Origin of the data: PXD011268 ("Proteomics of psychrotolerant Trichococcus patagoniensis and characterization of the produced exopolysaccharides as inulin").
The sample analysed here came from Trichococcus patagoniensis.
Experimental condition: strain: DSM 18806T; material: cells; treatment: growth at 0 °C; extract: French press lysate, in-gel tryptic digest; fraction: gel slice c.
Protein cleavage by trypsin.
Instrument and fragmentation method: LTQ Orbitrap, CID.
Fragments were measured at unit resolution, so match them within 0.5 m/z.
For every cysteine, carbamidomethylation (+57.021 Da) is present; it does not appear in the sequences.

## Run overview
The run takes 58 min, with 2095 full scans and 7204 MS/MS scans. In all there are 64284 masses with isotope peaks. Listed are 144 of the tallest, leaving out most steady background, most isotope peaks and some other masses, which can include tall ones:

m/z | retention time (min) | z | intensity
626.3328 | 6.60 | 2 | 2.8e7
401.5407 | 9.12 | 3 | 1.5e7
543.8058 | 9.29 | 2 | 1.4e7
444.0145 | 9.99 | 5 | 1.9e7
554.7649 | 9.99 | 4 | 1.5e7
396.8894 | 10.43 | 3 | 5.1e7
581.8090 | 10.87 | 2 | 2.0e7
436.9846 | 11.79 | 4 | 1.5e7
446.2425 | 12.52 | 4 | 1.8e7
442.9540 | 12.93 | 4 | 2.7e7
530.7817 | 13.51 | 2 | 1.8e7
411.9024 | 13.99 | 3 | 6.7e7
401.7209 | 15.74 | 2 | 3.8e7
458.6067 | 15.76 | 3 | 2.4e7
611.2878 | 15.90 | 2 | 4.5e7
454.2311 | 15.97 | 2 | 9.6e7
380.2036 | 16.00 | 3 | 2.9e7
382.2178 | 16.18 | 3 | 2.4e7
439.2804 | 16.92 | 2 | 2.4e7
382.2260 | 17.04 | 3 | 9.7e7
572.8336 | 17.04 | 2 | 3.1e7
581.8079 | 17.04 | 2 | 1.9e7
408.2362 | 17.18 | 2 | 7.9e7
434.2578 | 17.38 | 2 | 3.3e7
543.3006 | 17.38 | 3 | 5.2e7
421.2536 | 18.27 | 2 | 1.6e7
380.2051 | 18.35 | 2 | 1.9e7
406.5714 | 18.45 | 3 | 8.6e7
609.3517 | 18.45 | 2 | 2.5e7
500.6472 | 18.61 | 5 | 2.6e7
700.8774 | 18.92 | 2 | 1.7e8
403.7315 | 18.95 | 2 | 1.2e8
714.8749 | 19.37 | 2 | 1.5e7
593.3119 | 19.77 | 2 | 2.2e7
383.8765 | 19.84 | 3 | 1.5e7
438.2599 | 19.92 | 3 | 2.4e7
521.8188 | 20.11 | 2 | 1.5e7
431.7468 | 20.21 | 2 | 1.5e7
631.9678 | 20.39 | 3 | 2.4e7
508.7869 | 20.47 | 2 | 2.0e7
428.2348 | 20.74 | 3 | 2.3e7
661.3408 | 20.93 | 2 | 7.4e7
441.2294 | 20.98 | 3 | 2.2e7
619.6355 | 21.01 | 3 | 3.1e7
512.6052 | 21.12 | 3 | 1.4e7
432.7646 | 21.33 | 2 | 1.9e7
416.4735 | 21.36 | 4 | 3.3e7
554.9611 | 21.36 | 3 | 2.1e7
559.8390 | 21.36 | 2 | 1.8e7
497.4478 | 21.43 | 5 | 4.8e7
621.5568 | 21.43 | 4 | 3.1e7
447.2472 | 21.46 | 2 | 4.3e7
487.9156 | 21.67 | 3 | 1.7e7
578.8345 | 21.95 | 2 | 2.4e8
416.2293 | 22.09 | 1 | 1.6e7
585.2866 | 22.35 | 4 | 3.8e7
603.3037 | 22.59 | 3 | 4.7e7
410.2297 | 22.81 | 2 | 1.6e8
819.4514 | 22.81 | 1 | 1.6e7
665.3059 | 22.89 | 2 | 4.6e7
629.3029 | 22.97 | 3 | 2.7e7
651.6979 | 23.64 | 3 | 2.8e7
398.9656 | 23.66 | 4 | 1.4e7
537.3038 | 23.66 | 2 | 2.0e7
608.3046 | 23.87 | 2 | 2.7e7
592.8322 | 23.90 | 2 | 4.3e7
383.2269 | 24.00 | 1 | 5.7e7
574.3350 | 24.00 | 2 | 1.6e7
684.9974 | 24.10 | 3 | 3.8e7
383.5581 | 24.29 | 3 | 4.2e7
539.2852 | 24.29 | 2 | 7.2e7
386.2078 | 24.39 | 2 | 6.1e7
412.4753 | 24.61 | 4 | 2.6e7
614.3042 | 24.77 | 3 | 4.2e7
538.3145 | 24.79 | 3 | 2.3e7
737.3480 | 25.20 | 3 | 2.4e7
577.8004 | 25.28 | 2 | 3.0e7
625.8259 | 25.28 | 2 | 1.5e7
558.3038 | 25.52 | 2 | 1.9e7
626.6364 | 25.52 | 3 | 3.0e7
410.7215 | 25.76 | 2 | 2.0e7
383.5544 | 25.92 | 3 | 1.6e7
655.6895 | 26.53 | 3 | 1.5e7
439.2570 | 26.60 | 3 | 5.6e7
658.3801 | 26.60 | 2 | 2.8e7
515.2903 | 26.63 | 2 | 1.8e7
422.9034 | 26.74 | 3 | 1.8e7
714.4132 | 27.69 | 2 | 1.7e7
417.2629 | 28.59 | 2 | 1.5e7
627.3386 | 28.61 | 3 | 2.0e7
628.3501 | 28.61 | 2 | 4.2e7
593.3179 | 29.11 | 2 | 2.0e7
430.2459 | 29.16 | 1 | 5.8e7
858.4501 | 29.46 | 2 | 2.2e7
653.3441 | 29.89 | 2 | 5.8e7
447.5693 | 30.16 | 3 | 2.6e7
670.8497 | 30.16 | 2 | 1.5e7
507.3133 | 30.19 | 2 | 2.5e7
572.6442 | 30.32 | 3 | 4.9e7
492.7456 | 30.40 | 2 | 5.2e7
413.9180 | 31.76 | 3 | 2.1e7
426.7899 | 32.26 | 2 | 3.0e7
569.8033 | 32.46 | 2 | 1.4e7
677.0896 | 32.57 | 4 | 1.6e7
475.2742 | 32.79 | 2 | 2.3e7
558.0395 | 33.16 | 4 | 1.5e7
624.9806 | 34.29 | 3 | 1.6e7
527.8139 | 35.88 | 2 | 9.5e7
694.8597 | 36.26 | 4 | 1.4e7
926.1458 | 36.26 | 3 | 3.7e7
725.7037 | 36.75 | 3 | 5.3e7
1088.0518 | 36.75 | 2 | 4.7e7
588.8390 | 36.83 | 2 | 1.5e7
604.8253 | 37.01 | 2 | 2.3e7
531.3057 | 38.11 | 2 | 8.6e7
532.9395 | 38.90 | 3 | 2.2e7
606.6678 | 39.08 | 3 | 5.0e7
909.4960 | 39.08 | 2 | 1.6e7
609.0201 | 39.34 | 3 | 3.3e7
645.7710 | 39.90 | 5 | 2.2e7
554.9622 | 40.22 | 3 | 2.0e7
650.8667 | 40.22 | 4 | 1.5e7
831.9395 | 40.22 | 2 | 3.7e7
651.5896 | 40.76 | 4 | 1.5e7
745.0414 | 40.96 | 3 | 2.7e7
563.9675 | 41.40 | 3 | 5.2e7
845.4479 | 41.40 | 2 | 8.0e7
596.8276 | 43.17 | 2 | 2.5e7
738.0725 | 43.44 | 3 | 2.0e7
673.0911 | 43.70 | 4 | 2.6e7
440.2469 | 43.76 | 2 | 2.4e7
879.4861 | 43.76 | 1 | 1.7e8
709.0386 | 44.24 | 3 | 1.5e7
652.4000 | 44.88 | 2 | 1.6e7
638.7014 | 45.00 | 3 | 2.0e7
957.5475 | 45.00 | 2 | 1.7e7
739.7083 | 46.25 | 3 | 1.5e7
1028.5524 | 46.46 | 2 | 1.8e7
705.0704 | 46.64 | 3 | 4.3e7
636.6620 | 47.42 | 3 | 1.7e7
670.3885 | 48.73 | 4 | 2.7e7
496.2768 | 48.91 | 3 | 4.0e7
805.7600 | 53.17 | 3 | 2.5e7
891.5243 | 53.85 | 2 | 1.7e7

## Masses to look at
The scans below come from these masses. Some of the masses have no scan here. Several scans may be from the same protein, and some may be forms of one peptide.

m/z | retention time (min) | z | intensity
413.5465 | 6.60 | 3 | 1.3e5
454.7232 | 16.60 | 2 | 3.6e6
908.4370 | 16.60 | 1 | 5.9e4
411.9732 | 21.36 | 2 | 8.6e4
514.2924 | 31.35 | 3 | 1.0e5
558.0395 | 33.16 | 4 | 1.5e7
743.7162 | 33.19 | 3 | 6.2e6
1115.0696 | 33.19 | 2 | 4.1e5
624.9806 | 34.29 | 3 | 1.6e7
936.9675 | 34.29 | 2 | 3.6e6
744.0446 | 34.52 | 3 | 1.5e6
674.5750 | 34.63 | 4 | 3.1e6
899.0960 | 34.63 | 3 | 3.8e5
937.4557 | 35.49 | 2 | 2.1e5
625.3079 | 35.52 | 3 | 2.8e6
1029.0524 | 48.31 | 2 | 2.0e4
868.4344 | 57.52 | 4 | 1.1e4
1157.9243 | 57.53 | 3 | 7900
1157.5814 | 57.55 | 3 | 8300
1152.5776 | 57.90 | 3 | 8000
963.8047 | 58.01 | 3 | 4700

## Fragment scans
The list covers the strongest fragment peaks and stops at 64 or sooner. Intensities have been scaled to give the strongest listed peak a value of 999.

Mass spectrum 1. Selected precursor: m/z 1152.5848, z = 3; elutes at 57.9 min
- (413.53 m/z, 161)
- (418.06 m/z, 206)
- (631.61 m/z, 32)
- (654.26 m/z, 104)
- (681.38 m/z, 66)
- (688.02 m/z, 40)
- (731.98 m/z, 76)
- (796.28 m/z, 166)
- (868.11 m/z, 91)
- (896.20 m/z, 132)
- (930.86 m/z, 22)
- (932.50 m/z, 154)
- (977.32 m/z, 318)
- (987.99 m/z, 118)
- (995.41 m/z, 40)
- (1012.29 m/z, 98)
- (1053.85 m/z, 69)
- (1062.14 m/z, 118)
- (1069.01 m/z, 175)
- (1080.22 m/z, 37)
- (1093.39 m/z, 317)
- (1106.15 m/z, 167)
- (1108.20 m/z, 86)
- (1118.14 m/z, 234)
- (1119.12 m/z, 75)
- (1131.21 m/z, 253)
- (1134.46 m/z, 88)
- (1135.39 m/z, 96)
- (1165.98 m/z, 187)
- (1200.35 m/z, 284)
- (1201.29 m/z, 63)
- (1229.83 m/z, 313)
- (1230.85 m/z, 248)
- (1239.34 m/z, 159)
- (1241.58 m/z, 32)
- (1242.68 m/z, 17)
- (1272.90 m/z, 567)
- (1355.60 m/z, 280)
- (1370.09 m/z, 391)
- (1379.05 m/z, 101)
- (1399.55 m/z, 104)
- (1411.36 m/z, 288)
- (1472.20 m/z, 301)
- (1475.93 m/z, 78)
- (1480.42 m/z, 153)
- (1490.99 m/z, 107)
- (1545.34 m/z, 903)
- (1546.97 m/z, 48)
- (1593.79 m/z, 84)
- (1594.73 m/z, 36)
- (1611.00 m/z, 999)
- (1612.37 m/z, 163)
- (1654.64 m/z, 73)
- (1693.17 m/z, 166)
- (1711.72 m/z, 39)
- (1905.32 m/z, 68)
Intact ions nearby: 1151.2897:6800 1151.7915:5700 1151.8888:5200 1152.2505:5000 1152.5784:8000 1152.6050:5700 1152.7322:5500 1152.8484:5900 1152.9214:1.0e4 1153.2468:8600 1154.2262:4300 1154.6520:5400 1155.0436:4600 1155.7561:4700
Likeliest peptide: VLSQRNPAELPWAELGVEFVLECTGFFMSK at M+1 [near certain]
From: Glyceraldehyde-3-phosphate dehydrogenase (C8U37_105161, A0A2T5IN64)
Assigned peaks: 681.38 -> b_6-NH3 | 731.98 -> b_13²⁺ | 796.28 -> b_14²⁺ | 930.86 -> b_17²⁺ | 932.50 -> y_16²⁺ | 977.32 -> y_8 | 987.99 -> y_17-H2O²⁺ | 1069.01 -> b_19²⁺ | 1370.09 -> b_24²⁺ | 1379.05 -> y_24²⁺ | 1472.20 -> b_26²⁺ | 1545.34 -> b_27²⁺ | 1611.00 -> b_28²⁺ | 1654.64 -> b_29²⁺

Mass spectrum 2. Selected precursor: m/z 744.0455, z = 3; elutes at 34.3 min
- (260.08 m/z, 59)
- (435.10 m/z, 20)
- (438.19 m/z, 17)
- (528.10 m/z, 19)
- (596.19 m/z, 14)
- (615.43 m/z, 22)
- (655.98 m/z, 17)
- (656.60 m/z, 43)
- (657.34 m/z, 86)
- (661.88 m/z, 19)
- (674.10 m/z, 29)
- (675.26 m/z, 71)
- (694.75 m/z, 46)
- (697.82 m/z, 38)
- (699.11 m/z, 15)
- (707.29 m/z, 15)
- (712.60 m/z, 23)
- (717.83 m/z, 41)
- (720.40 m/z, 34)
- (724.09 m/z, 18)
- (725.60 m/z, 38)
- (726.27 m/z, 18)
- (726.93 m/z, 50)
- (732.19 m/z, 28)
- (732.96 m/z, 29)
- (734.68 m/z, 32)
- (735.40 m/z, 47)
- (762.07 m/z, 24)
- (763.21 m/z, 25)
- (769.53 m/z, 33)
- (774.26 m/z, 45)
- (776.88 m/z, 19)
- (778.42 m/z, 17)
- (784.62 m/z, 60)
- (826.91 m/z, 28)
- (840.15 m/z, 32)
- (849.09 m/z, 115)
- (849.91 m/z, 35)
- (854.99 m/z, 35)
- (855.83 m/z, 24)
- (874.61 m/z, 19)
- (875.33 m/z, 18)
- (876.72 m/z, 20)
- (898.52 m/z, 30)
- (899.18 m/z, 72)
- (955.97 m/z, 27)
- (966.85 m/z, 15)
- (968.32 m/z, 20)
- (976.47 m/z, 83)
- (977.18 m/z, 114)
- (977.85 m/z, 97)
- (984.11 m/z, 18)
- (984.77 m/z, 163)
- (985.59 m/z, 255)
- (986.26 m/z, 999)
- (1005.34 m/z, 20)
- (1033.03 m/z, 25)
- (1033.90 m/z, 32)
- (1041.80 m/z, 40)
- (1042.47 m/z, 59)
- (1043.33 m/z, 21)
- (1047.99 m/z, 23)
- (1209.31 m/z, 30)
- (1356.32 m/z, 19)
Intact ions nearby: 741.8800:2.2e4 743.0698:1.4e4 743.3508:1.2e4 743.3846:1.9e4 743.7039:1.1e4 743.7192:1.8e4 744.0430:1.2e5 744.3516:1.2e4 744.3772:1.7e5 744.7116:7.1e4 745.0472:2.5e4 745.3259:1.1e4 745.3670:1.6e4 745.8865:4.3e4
Likeliest peptide: FN[+0.9840]GDVEVKDGFFTVNGKDIK [likely] / FNGDVEVKDGFFTVN[+0.9840]GKDIK [long shot]
The site of the modification is ambiguous.
From: Glyceraldehyde-3-phosphate dehydrogenase (C8U37_105161, A0A2T5IN64)
Assigned peaks under the best match: 260.08 -> y_2 | 657.34 -> y_6-NH3 | 784.62 -> y_14²⁺ | 826.91 -> b_15-H2O²⁺ | 849.09 -> y_15²⁺ | 898.52 -> y_16²⁺ | 955.97 -> y_17²⁺ | 977.18 -> b_18-H2O²⁺ | 977.85 -> b_18-NH3²⁺ | 984.77 -> y_18²⁺ | 986.26 -> b_18²⁺

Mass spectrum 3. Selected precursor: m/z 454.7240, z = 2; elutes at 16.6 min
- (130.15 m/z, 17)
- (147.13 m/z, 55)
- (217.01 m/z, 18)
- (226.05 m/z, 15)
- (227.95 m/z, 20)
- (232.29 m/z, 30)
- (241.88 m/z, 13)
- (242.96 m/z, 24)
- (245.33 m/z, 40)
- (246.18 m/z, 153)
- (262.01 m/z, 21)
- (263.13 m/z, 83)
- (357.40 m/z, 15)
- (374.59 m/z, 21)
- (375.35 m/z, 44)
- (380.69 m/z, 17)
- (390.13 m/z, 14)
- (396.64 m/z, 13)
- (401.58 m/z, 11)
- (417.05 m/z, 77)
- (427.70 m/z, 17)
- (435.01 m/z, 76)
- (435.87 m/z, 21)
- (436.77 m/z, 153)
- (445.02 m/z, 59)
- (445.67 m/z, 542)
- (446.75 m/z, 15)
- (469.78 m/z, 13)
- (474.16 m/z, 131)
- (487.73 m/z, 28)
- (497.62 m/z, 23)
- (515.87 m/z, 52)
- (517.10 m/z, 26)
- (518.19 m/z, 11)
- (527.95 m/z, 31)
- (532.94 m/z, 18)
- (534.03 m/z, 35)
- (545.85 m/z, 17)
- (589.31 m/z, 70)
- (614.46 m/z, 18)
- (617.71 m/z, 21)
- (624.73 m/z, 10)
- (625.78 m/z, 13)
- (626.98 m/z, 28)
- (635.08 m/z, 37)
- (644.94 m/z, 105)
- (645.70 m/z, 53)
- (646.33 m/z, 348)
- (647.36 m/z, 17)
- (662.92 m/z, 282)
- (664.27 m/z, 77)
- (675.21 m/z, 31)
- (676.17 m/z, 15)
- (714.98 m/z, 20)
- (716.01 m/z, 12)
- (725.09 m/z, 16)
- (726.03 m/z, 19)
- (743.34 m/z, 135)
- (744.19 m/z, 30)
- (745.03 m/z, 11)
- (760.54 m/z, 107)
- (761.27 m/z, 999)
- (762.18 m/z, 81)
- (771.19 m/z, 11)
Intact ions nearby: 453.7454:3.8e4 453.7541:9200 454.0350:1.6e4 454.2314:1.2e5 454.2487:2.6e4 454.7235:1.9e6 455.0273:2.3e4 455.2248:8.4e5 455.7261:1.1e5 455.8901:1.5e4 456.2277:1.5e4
Likeliest peptide: FN[+0.9840]GDVEVK [very likely]
From: Glyceraldehyde-3-phosphate dehydrogenase (C8U37_105161, A0A2T5IN64)
Assigned peaks: 147.13 -> y_1 | 246.18 -> y_2 | 263.13 -> b_2 | 375.35 -> y_3 | 417.05 -> b_4-H2O | 435.01 -> b_4 | 435.87 -> b_4+i | 445.67 -> p-H2O²⁺ | 474.16 -> y_4 | 534.03 -> b_5 | 589.31 -> y_5 | 646.33 -> y_6 | 647.36 -> y_6+i | 662.92 -> b_6 | 743.34 -> y_7-H2O | 761.27 -> y_7

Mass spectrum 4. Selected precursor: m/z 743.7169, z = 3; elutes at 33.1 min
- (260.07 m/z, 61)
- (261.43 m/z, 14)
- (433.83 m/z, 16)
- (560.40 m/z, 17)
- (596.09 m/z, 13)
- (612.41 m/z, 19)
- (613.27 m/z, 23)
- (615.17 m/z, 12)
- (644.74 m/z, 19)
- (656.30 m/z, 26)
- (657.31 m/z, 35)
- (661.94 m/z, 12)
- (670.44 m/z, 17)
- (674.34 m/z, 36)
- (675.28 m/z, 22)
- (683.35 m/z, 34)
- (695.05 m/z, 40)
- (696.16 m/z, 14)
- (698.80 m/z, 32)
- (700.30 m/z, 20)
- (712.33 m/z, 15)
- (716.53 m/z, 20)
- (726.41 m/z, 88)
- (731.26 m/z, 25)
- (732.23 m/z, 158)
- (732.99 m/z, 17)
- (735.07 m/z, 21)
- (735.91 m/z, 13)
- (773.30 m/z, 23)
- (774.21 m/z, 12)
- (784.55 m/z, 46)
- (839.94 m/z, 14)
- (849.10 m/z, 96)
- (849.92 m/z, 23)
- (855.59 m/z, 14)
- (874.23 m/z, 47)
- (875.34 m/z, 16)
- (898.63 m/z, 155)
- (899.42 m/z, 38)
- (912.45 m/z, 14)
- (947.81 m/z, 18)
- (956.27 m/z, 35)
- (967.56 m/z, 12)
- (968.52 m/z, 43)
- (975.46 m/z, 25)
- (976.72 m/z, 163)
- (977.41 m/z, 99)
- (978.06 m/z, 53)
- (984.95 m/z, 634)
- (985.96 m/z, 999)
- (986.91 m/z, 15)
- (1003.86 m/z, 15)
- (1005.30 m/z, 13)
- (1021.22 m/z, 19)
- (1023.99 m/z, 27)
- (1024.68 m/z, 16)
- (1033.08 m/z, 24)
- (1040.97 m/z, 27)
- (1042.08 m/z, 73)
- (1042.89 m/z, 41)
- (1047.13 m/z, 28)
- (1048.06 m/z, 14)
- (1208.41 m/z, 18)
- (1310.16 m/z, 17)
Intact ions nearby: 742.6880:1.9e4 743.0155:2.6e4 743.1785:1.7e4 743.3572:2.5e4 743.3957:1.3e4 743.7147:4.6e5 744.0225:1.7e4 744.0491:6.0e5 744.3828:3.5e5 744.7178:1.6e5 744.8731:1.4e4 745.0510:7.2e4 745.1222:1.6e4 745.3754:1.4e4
Likeliest peptide: FNGDVEVKDGFFTVNGKDIK [near certain]
From: Glyceraldehyde-3-phosphate dehydrogenase (C8U37_105161, A0A2T5IN64)
Assigned peaks: 260.07 -> y_2 | 613.27 -> y_11²⁺ | 656.30 -> y_6-H2O | 674.34 -> y_6 | 735.07 -> y_13²⁺ | 773.30 -> y_7 | 774.21 -> y_7+i | 784.55 -> y_14²⁺ | 849.10 -> y_15²⁺ | 874.23 -> y_8 | 875.34 -> y_8+i | 898.63 -> y_16²⁺ | 975.46 -> y_18-H2O²⁺ | 977.41 -> b_18-NH3²⁺ | 984.95 -> y_18²⁺ | 985.96 -> b_18²⁺

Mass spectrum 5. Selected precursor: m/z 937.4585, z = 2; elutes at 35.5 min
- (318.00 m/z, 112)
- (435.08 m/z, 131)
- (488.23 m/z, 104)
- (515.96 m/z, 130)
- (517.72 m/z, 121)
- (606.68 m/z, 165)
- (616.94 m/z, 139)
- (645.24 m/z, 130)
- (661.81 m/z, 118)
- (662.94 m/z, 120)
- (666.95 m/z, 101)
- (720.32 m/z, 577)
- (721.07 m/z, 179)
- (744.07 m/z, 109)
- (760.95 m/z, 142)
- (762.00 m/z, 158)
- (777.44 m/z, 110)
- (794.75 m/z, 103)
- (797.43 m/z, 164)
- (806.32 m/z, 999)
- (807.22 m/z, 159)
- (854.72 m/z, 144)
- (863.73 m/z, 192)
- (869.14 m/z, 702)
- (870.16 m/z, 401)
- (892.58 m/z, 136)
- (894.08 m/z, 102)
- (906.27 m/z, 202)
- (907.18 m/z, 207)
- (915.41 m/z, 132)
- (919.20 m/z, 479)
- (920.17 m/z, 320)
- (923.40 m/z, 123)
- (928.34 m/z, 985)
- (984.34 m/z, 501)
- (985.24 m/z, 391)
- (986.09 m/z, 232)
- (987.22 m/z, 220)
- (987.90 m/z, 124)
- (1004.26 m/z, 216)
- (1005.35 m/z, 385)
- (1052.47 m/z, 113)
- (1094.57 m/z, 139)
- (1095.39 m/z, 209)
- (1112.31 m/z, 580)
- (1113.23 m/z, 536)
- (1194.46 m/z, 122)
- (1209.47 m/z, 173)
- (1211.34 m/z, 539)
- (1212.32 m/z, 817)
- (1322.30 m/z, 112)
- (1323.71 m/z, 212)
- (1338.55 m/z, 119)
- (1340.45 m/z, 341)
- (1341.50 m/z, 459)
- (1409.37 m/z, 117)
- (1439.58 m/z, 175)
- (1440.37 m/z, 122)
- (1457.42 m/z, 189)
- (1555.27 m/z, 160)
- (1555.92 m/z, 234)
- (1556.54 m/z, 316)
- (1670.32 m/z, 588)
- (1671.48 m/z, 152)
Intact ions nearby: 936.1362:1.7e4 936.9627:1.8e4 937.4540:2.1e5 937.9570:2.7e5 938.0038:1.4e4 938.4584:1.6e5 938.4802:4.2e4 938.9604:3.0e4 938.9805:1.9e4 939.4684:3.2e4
Relative to scan 3, this peptide measures about 965.47 Da heavier. Recurring here: that scan's b_6. Shifted by that mass: scan 3's y_1 to 1112.31 (y_10 here), y_2 to 1211.34 (y_11 here), y_3 to 1340.45 (y_12 here), y_4 to 1439.58 (y_13 here).
Likeliest peptide: FN[+0.9840]GDVEVKDGFFTVNGK [near certain]
From: Glyceraldehyde-3-phosphate dehydrogenase (C8U37_105161, A0A2T5IN64)
Assigned peaks: 318.00 -> y_3 | 435.08 -> b_4 or y_8²⁺ | 515.96 -> b_5-H2O | 661.81 -> y_12-H2O²⁺ | 662.94 -> b_6 | 720.32 -> y_13²⁺ | 744.07 -> b_7-H2O | 762.00 -> b_7 | 806.32 -> y_15²⁺ | 863.73 -> y_16²⁺ | 869.14 -> y_8 | 870.16 -> y_8+i | 928.34 -> p-H2O²⁺ | 984.34 -> y_9 | 985.24 -> y_9+i | 1005.35 -> b_9 | 1095.39 -> y_10-NH3 | 1112.31 -> y_10 | 1194.46 -> y_11-NH3 | 1209.47 -> b_11 | 1211.34 -> y_11 | 1340.45 -> y_12 | 1439.58 -> y_13 | 1457.42 -> b_13 | 1556.54 -> b_14 | 1670.32 -> b_15 | 1671.48 -> b_15+i

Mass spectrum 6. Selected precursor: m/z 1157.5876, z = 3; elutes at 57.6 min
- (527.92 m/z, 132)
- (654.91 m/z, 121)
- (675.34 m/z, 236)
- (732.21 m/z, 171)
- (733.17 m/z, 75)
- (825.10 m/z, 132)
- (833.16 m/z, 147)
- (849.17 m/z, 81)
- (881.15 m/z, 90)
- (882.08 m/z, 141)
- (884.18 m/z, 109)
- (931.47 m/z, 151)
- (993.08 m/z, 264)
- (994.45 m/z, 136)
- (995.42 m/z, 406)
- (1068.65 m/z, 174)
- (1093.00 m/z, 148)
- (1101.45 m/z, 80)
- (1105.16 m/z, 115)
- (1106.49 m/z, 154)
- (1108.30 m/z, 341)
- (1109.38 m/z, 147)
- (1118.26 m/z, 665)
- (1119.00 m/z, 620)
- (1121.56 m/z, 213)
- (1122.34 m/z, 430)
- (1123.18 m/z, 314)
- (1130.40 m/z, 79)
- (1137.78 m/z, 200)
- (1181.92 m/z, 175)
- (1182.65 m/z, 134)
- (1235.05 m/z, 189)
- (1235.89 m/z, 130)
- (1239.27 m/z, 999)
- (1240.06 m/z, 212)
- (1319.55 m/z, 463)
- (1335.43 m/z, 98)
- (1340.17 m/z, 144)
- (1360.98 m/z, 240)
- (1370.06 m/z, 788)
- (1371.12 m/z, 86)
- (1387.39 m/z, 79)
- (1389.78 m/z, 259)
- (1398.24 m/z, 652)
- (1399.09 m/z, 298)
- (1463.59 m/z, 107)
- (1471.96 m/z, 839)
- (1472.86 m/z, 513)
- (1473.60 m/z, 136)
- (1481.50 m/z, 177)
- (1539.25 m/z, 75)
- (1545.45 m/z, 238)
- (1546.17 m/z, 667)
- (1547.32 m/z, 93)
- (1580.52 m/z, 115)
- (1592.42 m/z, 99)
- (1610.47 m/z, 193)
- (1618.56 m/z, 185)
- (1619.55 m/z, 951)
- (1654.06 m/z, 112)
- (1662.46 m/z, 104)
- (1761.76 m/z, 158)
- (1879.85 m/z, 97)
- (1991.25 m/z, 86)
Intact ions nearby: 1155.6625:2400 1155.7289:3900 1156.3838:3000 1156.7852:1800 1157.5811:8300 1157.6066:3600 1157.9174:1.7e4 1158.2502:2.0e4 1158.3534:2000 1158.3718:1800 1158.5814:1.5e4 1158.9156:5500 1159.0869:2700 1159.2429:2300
Likeliest peptide: VLSQRNPAELPWAELGVEFVLECTGFFM[+15.9949]SK [near certain]
From: Glyceraldehyde-3-phosphate dehydrogenase (C8U37_105161, A0A2T5IN64)
Assigned peaks: 527.92 -> y_4 | 675.34 -> y_5 | 732.21 -> y_6 | 733.17 -> y_6+i | 833.16 -> y_7 | 849.17 -> b_8-NH3 | 881.15 -> b_16²⁺ | 884.18 -> y_15²⁺ | 931.47 -> y_16-H2O²⁺ or b_17²⁺ | 993.08 -> y_8 | 995.42 -> b_18²⁺ or b_9 | 1068.65 -> b_19²⁺ | 1105.16 -> y_9-NH3 | 1108.30 -> b_10 | 1109.38 -> b_10+i | 1118.26 -> b_20²⁺ | 1122.34 -> y_9 | 1123.18 -> y_9+i | 1181.92 -> y_20²⁺ | 1239.27 -> b_22²⁺ | 1319.55 -> b_23²⁺ | 1360.98 -> b_24-H2O²⁺ | 1370.06 -> b_24²⁺ | 1387.39 -> y_24²⁺ | 1398.24 -> b_25²⁺ | 1471.96 -> b_26²⁺ | 1481.50 -> y_12 | 1546.17 -> b_27²⁺ | 1592.42 -> y_13-H2O | 1610.47 -> y_13 | 1619.55 -> b_28²⁺ | 1654.06 -> b_29-NH3²⁺ or b_29-H2O²⁺ | 1662.46 -> b_29²⁺ | 1761.76 -> b_16 | 1879.85 -> y_16

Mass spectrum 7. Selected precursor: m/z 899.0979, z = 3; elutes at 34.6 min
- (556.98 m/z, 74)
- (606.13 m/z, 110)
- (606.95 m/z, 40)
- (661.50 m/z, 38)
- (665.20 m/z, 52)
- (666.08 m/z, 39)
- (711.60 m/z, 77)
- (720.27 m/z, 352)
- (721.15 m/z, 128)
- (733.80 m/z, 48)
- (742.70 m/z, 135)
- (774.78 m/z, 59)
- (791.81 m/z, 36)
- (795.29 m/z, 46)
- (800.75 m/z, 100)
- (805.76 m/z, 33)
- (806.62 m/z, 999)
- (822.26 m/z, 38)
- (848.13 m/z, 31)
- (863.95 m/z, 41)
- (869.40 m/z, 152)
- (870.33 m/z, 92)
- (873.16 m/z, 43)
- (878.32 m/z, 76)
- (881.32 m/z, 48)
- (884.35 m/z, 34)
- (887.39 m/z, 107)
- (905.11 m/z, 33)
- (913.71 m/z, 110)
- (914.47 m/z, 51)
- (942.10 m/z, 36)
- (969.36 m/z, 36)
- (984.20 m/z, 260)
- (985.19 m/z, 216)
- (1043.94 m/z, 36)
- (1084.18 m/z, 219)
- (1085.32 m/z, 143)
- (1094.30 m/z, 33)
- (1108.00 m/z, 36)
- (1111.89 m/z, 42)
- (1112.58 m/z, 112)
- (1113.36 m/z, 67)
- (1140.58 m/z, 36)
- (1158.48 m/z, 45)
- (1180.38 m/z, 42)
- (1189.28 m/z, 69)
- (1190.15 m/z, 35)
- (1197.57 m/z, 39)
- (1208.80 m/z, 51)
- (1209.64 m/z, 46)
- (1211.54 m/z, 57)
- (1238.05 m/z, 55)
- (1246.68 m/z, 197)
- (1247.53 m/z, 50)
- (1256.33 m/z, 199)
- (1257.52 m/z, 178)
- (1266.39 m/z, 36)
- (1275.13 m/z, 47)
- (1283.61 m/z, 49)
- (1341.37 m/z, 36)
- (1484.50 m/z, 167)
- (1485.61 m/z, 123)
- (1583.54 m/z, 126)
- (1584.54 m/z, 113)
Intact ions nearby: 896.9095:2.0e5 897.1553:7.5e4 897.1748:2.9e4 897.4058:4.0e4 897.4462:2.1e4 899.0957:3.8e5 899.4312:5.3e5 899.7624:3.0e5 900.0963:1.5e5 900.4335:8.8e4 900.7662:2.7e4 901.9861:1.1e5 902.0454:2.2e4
Relative to scan 5, this peptide measures about 821.37 Da heavier. The peaks in common include that scan's y_8, y_9, y_10, y_11, y_13²⁺ and y_16²⁺. Shifted by that mass: that scan's b_6 to 1484.50 (b_13 here), b_7 to 1583.54 (b_14 here).
Likeliest peptide: YDTTQGRFN[+0.9840]GDVEVKDGFFTVNGK [very likely]
From: Glyceraldehyde-3-phosphate dehydrogenase (C8U37_105161, A0A2T5IN64)
Assigned peaks: 606.13 -> y_11²⁺ | 665.20 -> y_6 | 720.27 -> y_13²⁺ | 742.70 -> b_13²⁺ | 795.29 -> y_7-NH3 | 806.62 -> y_15²⁺ or y_22³⁺ | 822.26 -> b_7 | 863.95 -> y_16²⁺ | 869.40 -> y_8 | 870.33 -> y_8+i | 913.71 -> b_16²⁺ | 969.36 -> b_8 | 984.20 -> y_9 | 1043.94 -> y_19²⁺ | 1084.18 -> b_9 | 1085.32 -> b_9+i | 1108.00 -> y_20²⁺ | 1112.58 -> y_10 | 1158.48 -> y_21²⁺ | 1211.54 -> y_11 | 1246.68 -> b_22²⁺ | 1256.33 -> b_11 | 1257.52 -> b_11+i | 1275.13 -> b_23²⁺ | 1484.50 -> b_13 | 1485.61 -> b_13+i | 1583.54 -> b_14 | 1584.54 -> b_14+i

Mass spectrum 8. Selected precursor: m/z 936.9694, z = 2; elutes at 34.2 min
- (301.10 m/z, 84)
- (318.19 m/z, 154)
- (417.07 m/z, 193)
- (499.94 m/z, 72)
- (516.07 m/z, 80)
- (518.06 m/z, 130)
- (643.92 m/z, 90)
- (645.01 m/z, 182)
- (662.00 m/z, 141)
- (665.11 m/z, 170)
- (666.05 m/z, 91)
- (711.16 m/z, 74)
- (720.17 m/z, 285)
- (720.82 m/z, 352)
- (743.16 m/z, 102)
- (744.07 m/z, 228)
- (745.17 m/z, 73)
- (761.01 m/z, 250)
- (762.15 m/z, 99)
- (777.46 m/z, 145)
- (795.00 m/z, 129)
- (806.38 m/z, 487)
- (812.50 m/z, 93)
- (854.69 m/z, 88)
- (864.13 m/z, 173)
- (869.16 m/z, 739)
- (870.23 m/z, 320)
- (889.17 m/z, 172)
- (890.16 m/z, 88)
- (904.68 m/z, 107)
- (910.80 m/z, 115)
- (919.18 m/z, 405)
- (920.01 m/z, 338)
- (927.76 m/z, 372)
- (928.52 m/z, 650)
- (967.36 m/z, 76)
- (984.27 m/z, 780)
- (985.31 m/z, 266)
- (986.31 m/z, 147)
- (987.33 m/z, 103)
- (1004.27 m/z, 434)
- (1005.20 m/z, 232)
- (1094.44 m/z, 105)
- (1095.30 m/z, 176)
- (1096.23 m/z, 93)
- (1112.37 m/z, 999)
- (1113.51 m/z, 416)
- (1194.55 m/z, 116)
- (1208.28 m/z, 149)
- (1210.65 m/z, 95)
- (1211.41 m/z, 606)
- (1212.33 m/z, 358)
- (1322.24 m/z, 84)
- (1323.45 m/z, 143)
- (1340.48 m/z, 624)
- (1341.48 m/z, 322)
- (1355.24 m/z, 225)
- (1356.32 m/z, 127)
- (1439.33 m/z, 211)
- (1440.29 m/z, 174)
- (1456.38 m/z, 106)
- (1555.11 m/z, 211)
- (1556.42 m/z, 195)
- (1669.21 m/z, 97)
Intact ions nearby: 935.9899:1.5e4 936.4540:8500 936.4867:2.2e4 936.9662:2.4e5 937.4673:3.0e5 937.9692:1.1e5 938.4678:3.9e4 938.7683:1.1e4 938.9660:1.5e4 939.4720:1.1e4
Against scan 5, this peptide measures about 0.98 Da lighter. Recurring here: scan 5's y_3, y_8, y_9, y_10, y_11, y_12, y_13²⁺ and y_15²⁺.
Likeliest peptide: FNGDVEVKDGFFTVNGK [near certain]
From: Glyceraldehyde-3-phosphate dehydrogenase (C8U37_105161, A0A2T5IN64)
Assigned peaks: 301.10 -> b_3-H2O or y_3-NH3 | 318.19 -> y_3 | 417.07 -> y_4 | 499.94 -> y_5-H2O | 516.07 -> b_5-NH3 | 518.06 -> y_5 | 643.92 -> b_6-H2O | 645.01 -> b_6-NH3 | 662.00 -> b_6 | 665.11 -> y_6 | 666.05 -> y_6+i | 711.16 -> y_13-H2O²⁺ | 720.82 -> y_13²⁺ | 743.16 -> b_7-H2O | 744.07 -> b_7-NH3 | 745.17 -> b_7-NH3+i | 761.01 -> b_7 | 762.15 -> b_7+i | 806.38 -> y_15²⁺ | 869.16 -> y_8 | 870.23 -> y_8+i | 889.17 -> b_8 | 890.16 -> b_8+i | 927.76 -> p-H2O²⁺ | 967.36 -> y_9-NH3 | 984.27 -> y_9 | 985.31 -> y_9+i | 1004.27 -> b_9 | 1005.20 -> b_9+i | 1094.44 -> y_10-H2O | 1095.30 -> y_10-NH3 | 1096.23 -> y_10-NH3+i | 1112.37 -> y_10 | 1113.51 -> y_10+i | 1208.28 -> b_11 | 1211.41 -> y_11 | 1212.33 -> y_11+i | 1323.45 -> y_12-NH3 | 1340.48 -> y_12 | 1341.48 -> y_12+i | 1355.24 -> b_12 | 1356.32 -> b_12+i | 1439.33 -> y_13 or b_13-NH3 | 1456.38 -> b_13

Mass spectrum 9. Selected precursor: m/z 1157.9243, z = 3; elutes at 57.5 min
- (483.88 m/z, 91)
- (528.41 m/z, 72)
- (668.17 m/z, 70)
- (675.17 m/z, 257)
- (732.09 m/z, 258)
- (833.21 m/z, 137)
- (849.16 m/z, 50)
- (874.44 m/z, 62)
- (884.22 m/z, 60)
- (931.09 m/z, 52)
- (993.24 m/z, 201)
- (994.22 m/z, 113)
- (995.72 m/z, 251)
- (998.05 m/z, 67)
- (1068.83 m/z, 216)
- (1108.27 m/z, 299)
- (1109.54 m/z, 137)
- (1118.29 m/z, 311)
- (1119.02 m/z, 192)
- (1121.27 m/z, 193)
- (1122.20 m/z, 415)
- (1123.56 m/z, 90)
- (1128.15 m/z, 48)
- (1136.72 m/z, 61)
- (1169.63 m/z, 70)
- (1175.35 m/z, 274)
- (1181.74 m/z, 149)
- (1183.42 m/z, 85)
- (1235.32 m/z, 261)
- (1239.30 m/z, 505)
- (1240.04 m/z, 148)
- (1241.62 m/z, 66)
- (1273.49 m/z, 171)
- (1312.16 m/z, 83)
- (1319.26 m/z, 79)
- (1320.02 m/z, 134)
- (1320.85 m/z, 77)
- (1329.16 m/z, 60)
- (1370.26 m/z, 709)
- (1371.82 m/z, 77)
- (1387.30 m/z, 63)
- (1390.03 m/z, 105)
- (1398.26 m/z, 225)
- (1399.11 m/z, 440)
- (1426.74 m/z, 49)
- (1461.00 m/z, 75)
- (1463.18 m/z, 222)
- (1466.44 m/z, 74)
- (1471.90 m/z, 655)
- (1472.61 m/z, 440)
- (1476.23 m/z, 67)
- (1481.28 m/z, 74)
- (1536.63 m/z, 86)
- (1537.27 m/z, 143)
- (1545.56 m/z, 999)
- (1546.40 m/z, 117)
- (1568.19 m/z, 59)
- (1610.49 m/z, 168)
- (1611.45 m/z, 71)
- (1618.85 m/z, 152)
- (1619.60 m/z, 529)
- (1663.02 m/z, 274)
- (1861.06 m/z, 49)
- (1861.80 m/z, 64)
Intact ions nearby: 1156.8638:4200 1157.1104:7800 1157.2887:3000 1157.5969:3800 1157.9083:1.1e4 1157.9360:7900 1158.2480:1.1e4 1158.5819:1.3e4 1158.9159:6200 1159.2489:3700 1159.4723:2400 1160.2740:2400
Likeliest peptide: VLSQRNPAELPWAELGVEFVLECTGFFM[+15.9949]SK at M+1 [very likely] / VLSQRN[+0.9840]PAELPWAELGVEFVLECTGFFM[+15.9949]SK [long shot]
The extra dalton could be deamidation or an isotope peak.
From: Glyceraldehyde-3-phosphate dehydrogenase (C8U37_105161, A0A2T5IN64)
Assigned peaks under the best match: 675.17 -> y_5 | 732.09 -> y_6 | 833.21 -> y_7 | 849.16 -> b_8-NH3 | 884.22 -> y_15²⁺ | 993.24 -> y_8 | 994.22 -> y_8+i | 995.72 -> b_18²⁺ or y_17-H2O²⁺ | 1068.83 -> b_19²⁺ | 1108.27 -> b_10 | 1109.54 -> b_20-H2O²⁺ | 1118.29 -> b_20²⁺ | 1122.20 -> y_9 | 1175.35 -> b_21²⁺ | 1181.74 -> y_20²⁺ | 1235.32 -> y_10 | 1239.30 -> b_22²⁺ | 1320.02 -> b_23²⁺ | 1370.26 -> b_24²⁺ | 1387.30 -> y_24²⁺ | 1390.03 -> b_25-NH3²⁺ or b_25-H2O²⁺ | 1399.11 -> b_25²⁺ | 1463.18 -> b_26-H2O²⁺ | 1471.90 -> b_26²⁺ | 1481.28 -> y_12 | 1536.63 -> b_27-H2O²⁺ | 1545.56 -> b_27²⁺ | 1610.49 -> y_13 | 1611.45 -> y_13+i | 1619.60 -> b_28²⁺ | 1663.02 -> b_29²⁺ | 1861.80 -> y_16-H2O

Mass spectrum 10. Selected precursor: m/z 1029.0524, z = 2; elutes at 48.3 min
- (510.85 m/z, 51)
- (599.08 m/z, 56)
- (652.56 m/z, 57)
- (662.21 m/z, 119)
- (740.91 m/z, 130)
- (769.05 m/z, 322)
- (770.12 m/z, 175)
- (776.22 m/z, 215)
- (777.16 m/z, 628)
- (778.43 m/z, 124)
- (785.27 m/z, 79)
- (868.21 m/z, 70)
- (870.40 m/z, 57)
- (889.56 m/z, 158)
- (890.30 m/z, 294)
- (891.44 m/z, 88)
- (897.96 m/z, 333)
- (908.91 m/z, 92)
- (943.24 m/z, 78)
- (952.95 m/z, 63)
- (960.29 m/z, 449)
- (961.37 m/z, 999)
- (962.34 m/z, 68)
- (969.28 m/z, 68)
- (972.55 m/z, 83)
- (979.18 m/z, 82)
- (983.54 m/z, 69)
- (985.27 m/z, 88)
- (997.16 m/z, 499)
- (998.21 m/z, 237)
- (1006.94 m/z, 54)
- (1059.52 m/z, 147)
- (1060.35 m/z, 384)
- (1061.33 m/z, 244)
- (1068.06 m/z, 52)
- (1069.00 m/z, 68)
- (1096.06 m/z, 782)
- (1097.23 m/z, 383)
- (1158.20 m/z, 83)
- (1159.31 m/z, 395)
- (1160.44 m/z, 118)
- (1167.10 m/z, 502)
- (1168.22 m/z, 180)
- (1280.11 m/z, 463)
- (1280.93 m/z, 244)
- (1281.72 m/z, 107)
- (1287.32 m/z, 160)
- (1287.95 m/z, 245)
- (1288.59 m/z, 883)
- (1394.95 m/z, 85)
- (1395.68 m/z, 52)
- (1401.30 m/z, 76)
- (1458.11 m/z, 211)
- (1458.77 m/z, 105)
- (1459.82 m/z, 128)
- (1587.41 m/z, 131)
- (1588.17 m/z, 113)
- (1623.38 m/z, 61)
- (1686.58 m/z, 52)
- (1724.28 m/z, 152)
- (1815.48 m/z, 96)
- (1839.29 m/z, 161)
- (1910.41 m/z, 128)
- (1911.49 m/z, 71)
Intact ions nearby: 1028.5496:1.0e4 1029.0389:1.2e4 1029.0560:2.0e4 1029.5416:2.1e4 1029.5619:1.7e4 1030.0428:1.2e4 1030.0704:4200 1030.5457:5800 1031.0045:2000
Likeliest peptide: IQEVEGIEVVAIN[+0.9840]DLTDAK [likely]
From: Glyceraldehyde-3-phosphate dehydrogenase (C8U37_105161, A0A2T5IN64), if the peptide is right
Assigned peaks: 599.08 -> b_5 | 662.21 -> y_6 | 769.05 -> b_7 | 770.12 -> b_7+i | 777.16 -> y_7 | 785.27 -> y_15-H2O²⁺ | 870.40 -> a_8 | 890.30 -> y_8 | 891.44 -> y_8+i | 943.24 -> y_9-H2O | 961.37 -> y_9 | 962.34 -> y_9+i | 969.28 -> a_9 | 972.55 -> y_18²⁺ | 979.18 -> b_9-H2O | 997.16 -> b_9 | 998.21 -> b_9+i | 1060.35 -> y_10 | 1061.33 -> y_10+i | 1159.31 -> y_11 | 1160.44 -> y_11+i | 1288.59 -> y_12 | 1395.68 -> b_13 | 1458.77 -> y_14 | 1587.41 -> y_15 | 1686.58 -> y_16

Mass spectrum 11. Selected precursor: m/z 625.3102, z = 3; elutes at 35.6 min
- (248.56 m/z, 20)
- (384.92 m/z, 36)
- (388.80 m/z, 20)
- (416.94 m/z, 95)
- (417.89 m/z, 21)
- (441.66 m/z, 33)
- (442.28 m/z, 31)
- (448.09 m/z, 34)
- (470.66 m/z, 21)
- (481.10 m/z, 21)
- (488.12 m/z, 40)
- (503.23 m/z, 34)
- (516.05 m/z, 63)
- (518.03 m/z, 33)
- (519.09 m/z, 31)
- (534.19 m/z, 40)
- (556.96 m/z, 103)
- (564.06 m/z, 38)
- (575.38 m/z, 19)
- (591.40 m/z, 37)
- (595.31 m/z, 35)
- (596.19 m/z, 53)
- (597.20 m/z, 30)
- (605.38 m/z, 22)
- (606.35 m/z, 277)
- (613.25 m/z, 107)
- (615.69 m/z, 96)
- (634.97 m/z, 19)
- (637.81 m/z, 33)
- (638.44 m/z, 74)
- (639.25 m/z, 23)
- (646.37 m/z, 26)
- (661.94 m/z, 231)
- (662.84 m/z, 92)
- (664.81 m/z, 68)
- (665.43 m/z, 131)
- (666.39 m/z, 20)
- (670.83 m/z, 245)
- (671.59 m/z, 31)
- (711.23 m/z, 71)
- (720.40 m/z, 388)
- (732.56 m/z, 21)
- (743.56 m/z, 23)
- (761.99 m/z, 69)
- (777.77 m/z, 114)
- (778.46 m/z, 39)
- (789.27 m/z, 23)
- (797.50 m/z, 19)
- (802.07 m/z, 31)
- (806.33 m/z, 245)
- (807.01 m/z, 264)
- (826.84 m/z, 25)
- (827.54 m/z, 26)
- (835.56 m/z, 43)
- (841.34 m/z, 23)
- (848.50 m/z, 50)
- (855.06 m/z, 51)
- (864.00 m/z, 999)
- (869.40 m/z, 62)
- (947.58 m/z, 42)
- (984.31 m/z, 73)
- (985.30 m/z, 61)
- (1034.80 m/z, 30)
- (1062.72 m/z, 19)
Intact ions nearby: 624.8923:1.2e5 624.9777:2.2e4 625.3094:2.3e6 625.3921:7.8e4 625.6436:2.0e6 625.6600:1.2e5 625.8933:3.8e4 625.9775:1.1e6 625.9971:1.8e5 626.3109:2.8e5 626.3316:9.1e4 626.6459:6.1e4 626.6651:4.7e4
The same neutral mass as scan 5, in a different charge state and at about the same time. The peaks in common include that scan's b_7, y_9, y_13²⁺, y_15²⁺ and y_16²⁺.
Likeliest peptide: FN[+0.9840]GDVEVKDGFFTVNGK [near certain]
From: Glyceraldehyde-3-phosphate dehydrogenase (C8U37_105161, A0A2T5IN64)
Assigned peaks: 416.94 -> y_4 or b_4-H2O | 503.23 -> b_9²⁺ | 516.05 -> b_5-H2O | 518.03 -> y_5 | 534.19 -> b_5 | 556.96 -> y_10²⁺ | 606.35 -> y_11²⁺ | 661.94 -> y_12-H2O²⁺ or y_12-NH3²⁺ | 665.43 -> y_6 | 666.39 -> y_6+i | 670.83 -> y_12²⁺ | 720.40 -> y_13²⁺ | 761.99 -> b_7 | 777.77 -> y_14²⁺ | 806.33 -> y_15²⁺ | 864.00 -> y_16²⁺ | 984.31 -> y_9

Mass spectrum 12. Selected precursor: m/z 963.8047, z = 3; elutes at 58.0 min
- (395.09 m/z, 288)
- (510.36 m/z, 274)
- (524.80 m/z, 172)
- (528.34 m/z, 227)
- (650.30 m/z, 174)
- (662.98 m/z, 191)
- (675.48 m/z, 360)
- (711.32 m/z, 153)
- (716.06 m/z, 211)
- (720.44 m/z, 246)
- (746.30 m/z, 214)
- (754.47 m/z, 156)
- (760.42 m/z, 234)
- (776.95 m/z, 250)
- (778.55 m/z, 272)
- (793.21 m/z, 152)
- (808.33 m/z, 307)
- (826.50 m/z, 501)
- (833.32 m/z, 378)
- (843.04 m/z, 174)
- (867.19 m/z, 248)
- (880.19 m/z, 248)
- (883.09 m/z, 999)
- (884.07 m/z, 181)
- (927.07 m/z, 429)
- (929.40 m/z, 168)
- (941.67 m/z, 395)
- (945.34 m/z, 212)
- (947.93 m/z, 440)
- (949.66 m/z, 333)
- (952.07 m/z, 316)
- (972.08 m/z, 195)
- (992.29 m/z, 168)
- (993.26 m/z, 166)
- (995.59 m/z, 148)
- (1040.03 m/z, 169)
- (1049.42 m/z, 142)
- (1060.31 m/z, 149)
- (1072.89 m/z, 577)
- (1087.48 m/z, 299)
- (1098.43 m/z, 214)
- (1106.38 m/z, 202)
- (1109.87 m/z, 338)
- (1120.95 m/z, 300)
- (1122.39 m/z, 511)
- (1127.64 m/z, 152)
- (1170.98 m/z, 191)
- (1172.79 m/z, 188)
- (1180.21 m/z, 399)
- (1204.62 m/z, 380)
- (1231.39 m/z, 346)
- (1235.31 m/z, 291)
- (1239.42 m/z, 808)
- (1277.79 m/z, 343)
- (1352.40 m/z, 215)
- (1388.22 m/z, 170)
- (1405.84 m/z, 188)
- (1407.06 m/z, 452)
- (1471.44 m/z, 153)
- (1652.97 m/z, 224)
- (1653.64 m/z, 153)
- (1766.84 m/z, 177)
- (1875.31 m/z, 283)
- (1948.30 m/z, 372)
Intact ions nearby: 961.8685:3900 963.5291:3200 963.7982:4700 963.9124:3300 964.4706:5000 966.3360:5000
Likeliest peptide: NPAELPWAELGVEFVLECTGFFM[+15.9949]SK at M+2 [very likely]
From: Glyceraldehyde-3-phosphate dehydrogenase (C8U37_105161, A0A2T5IN64)
Assigned peaks: 395.09 -> b_4-NH3 | 528.34 -> y_4 | 675.48 -> y_5 | 808.33 -> b_7 | 833.32 -> y_7 | 947.93 -> b_17²⁺ | 1122.39 -> y_9 | 1180.21 -> b_21²⁺ | 1235.31 -> y_10 | 1277.79 -> b_12 | 1652.97 -> b_15 | 1766.84 -> y_15

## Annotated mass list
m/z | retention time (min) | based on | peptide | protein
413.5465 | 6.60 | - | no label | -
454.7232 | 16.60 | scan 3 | FN[+0.9840]GDVEVK | Glyceraldehyde-3-phosphate dehydrogenase (A0A2T5IN64)
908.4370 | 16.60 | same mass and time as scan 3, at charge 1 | FN[+0.9840]GDVEVK | Glyceraldehyde-3-phosphate dehydrogenase (A0A2T5IN64)
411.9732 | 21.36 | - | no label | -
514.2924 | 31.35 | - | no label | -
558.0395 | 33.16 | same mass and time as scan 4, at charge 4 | FNGDVEVKDGFFTVNGKDIK | Glyceraldehyde-3-phosphate dehydrogenase (A0A2T5IN64)
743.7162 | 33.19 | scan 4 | FNGDVEVKDGFFTVNGKDIK | Glyceraldehyde-3-phosphate dehydrogenase (A0A2T5IN64)
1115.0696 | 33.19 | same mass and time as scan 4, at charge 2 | FNGDVEVKDGFFTVNGKDIK | Glyceraldehyde-3-phosphate dehydrogenase (A0A2T5IN64)
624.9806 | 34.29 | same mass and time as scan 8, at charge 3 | FNGDVEVKDGFFTVNGK | Glyceraldehyde-3-phosphate dehydrogenase (A0A2T5IN64)
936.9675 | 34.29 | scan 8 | FNGDVEVKDGFFTVNGK | Glyceraldehyde-3-phosphate dehydrogenase (A0A2T5IN64)
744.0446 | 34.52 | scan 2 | FN[+0.9840]GDVEVKDGFFTVNGKDIK (site uncertain) | Glyceraldehyde-3-phosphate dehydrogenase (A0A2T5IN64)
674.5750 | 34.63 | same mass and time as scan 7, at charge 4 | YDTTQGRFN[+0.9840]GDVEVKDGFFTVNGK | Glyceraldehyde-3-phosphate dehydrogenase (A0A2T5IN64)
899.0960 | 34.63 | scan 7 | YDTTQGRFN[+0.9840]GDVEVKDGFFTVNGK | Glyceraldehyde-3-phosphate dehydrogenase (A0A2T5IN64)
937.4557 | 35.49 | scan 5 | FN[+0.9840]GDVEVKDGFFTVNGK | Glyceraldehyde-3-phosphate dehydrogenase (A0A2T5IN64)
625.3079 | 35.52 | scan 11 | FN[+0.9840]GDVEVKDGFFTVNGK | Glyceraldehyde-3-phosphate dehydrogenase (A0A2T5IN64)
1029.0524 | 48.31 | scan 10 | IQEVEGIEVVAIN[+0.9840]DLTDAK (uncertain) | Glyceraldehyde-3-phosphate dehydrogenase (A0A2T5IN64), if the peptide is right
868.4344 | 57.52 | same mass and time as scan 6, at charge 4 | VLSQRNPAELPWAELGVEFVLECTGFFM[+15.9949]SK | Glyceraldehyde-3-phosphate dehydrogenase (A0A2T5IN64)
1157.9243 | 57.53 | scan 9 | VLSQRNPAELPWAELGVEFVLECTGFFM[+15.9949]SK at M+1 | Glyceraldehyde-3-phosphate dehydrogenase (A0A2T5IN64)
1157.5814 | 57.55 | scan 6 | VLSQRNPAELPWAELGVEFVLECTGFFM[+15.9949]SK | Glyceraldehyde-3-phosphate dehydrogenase (A0A2T5IN64)
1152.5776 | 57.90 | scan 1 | VLSQRNPAELPWAELGVEFVLECTGFFMSK at M+1 | Glyceraldehyde-3-phosphate dehydrogenase (A0A2T5IN64)
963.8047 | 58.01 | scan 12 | NPAELPWAELGVEFVLECTGFFM[+15.9949]SK at M+2 | Glyceraldehyde-3-phosphate dehydrogenase (A0A2T5IN64)

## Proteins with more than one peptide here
- Scans 1, 2, 3, 4, 5, 6, 7, 8, 9, 11 and 12: 6 peptides of Glyceraldehyde-3-phosphate dehydrogenase (C8U37_105161, A0A2T5IN64). These scans cover residues 47-103 of its 333 residues. Scan 10 may belong here too.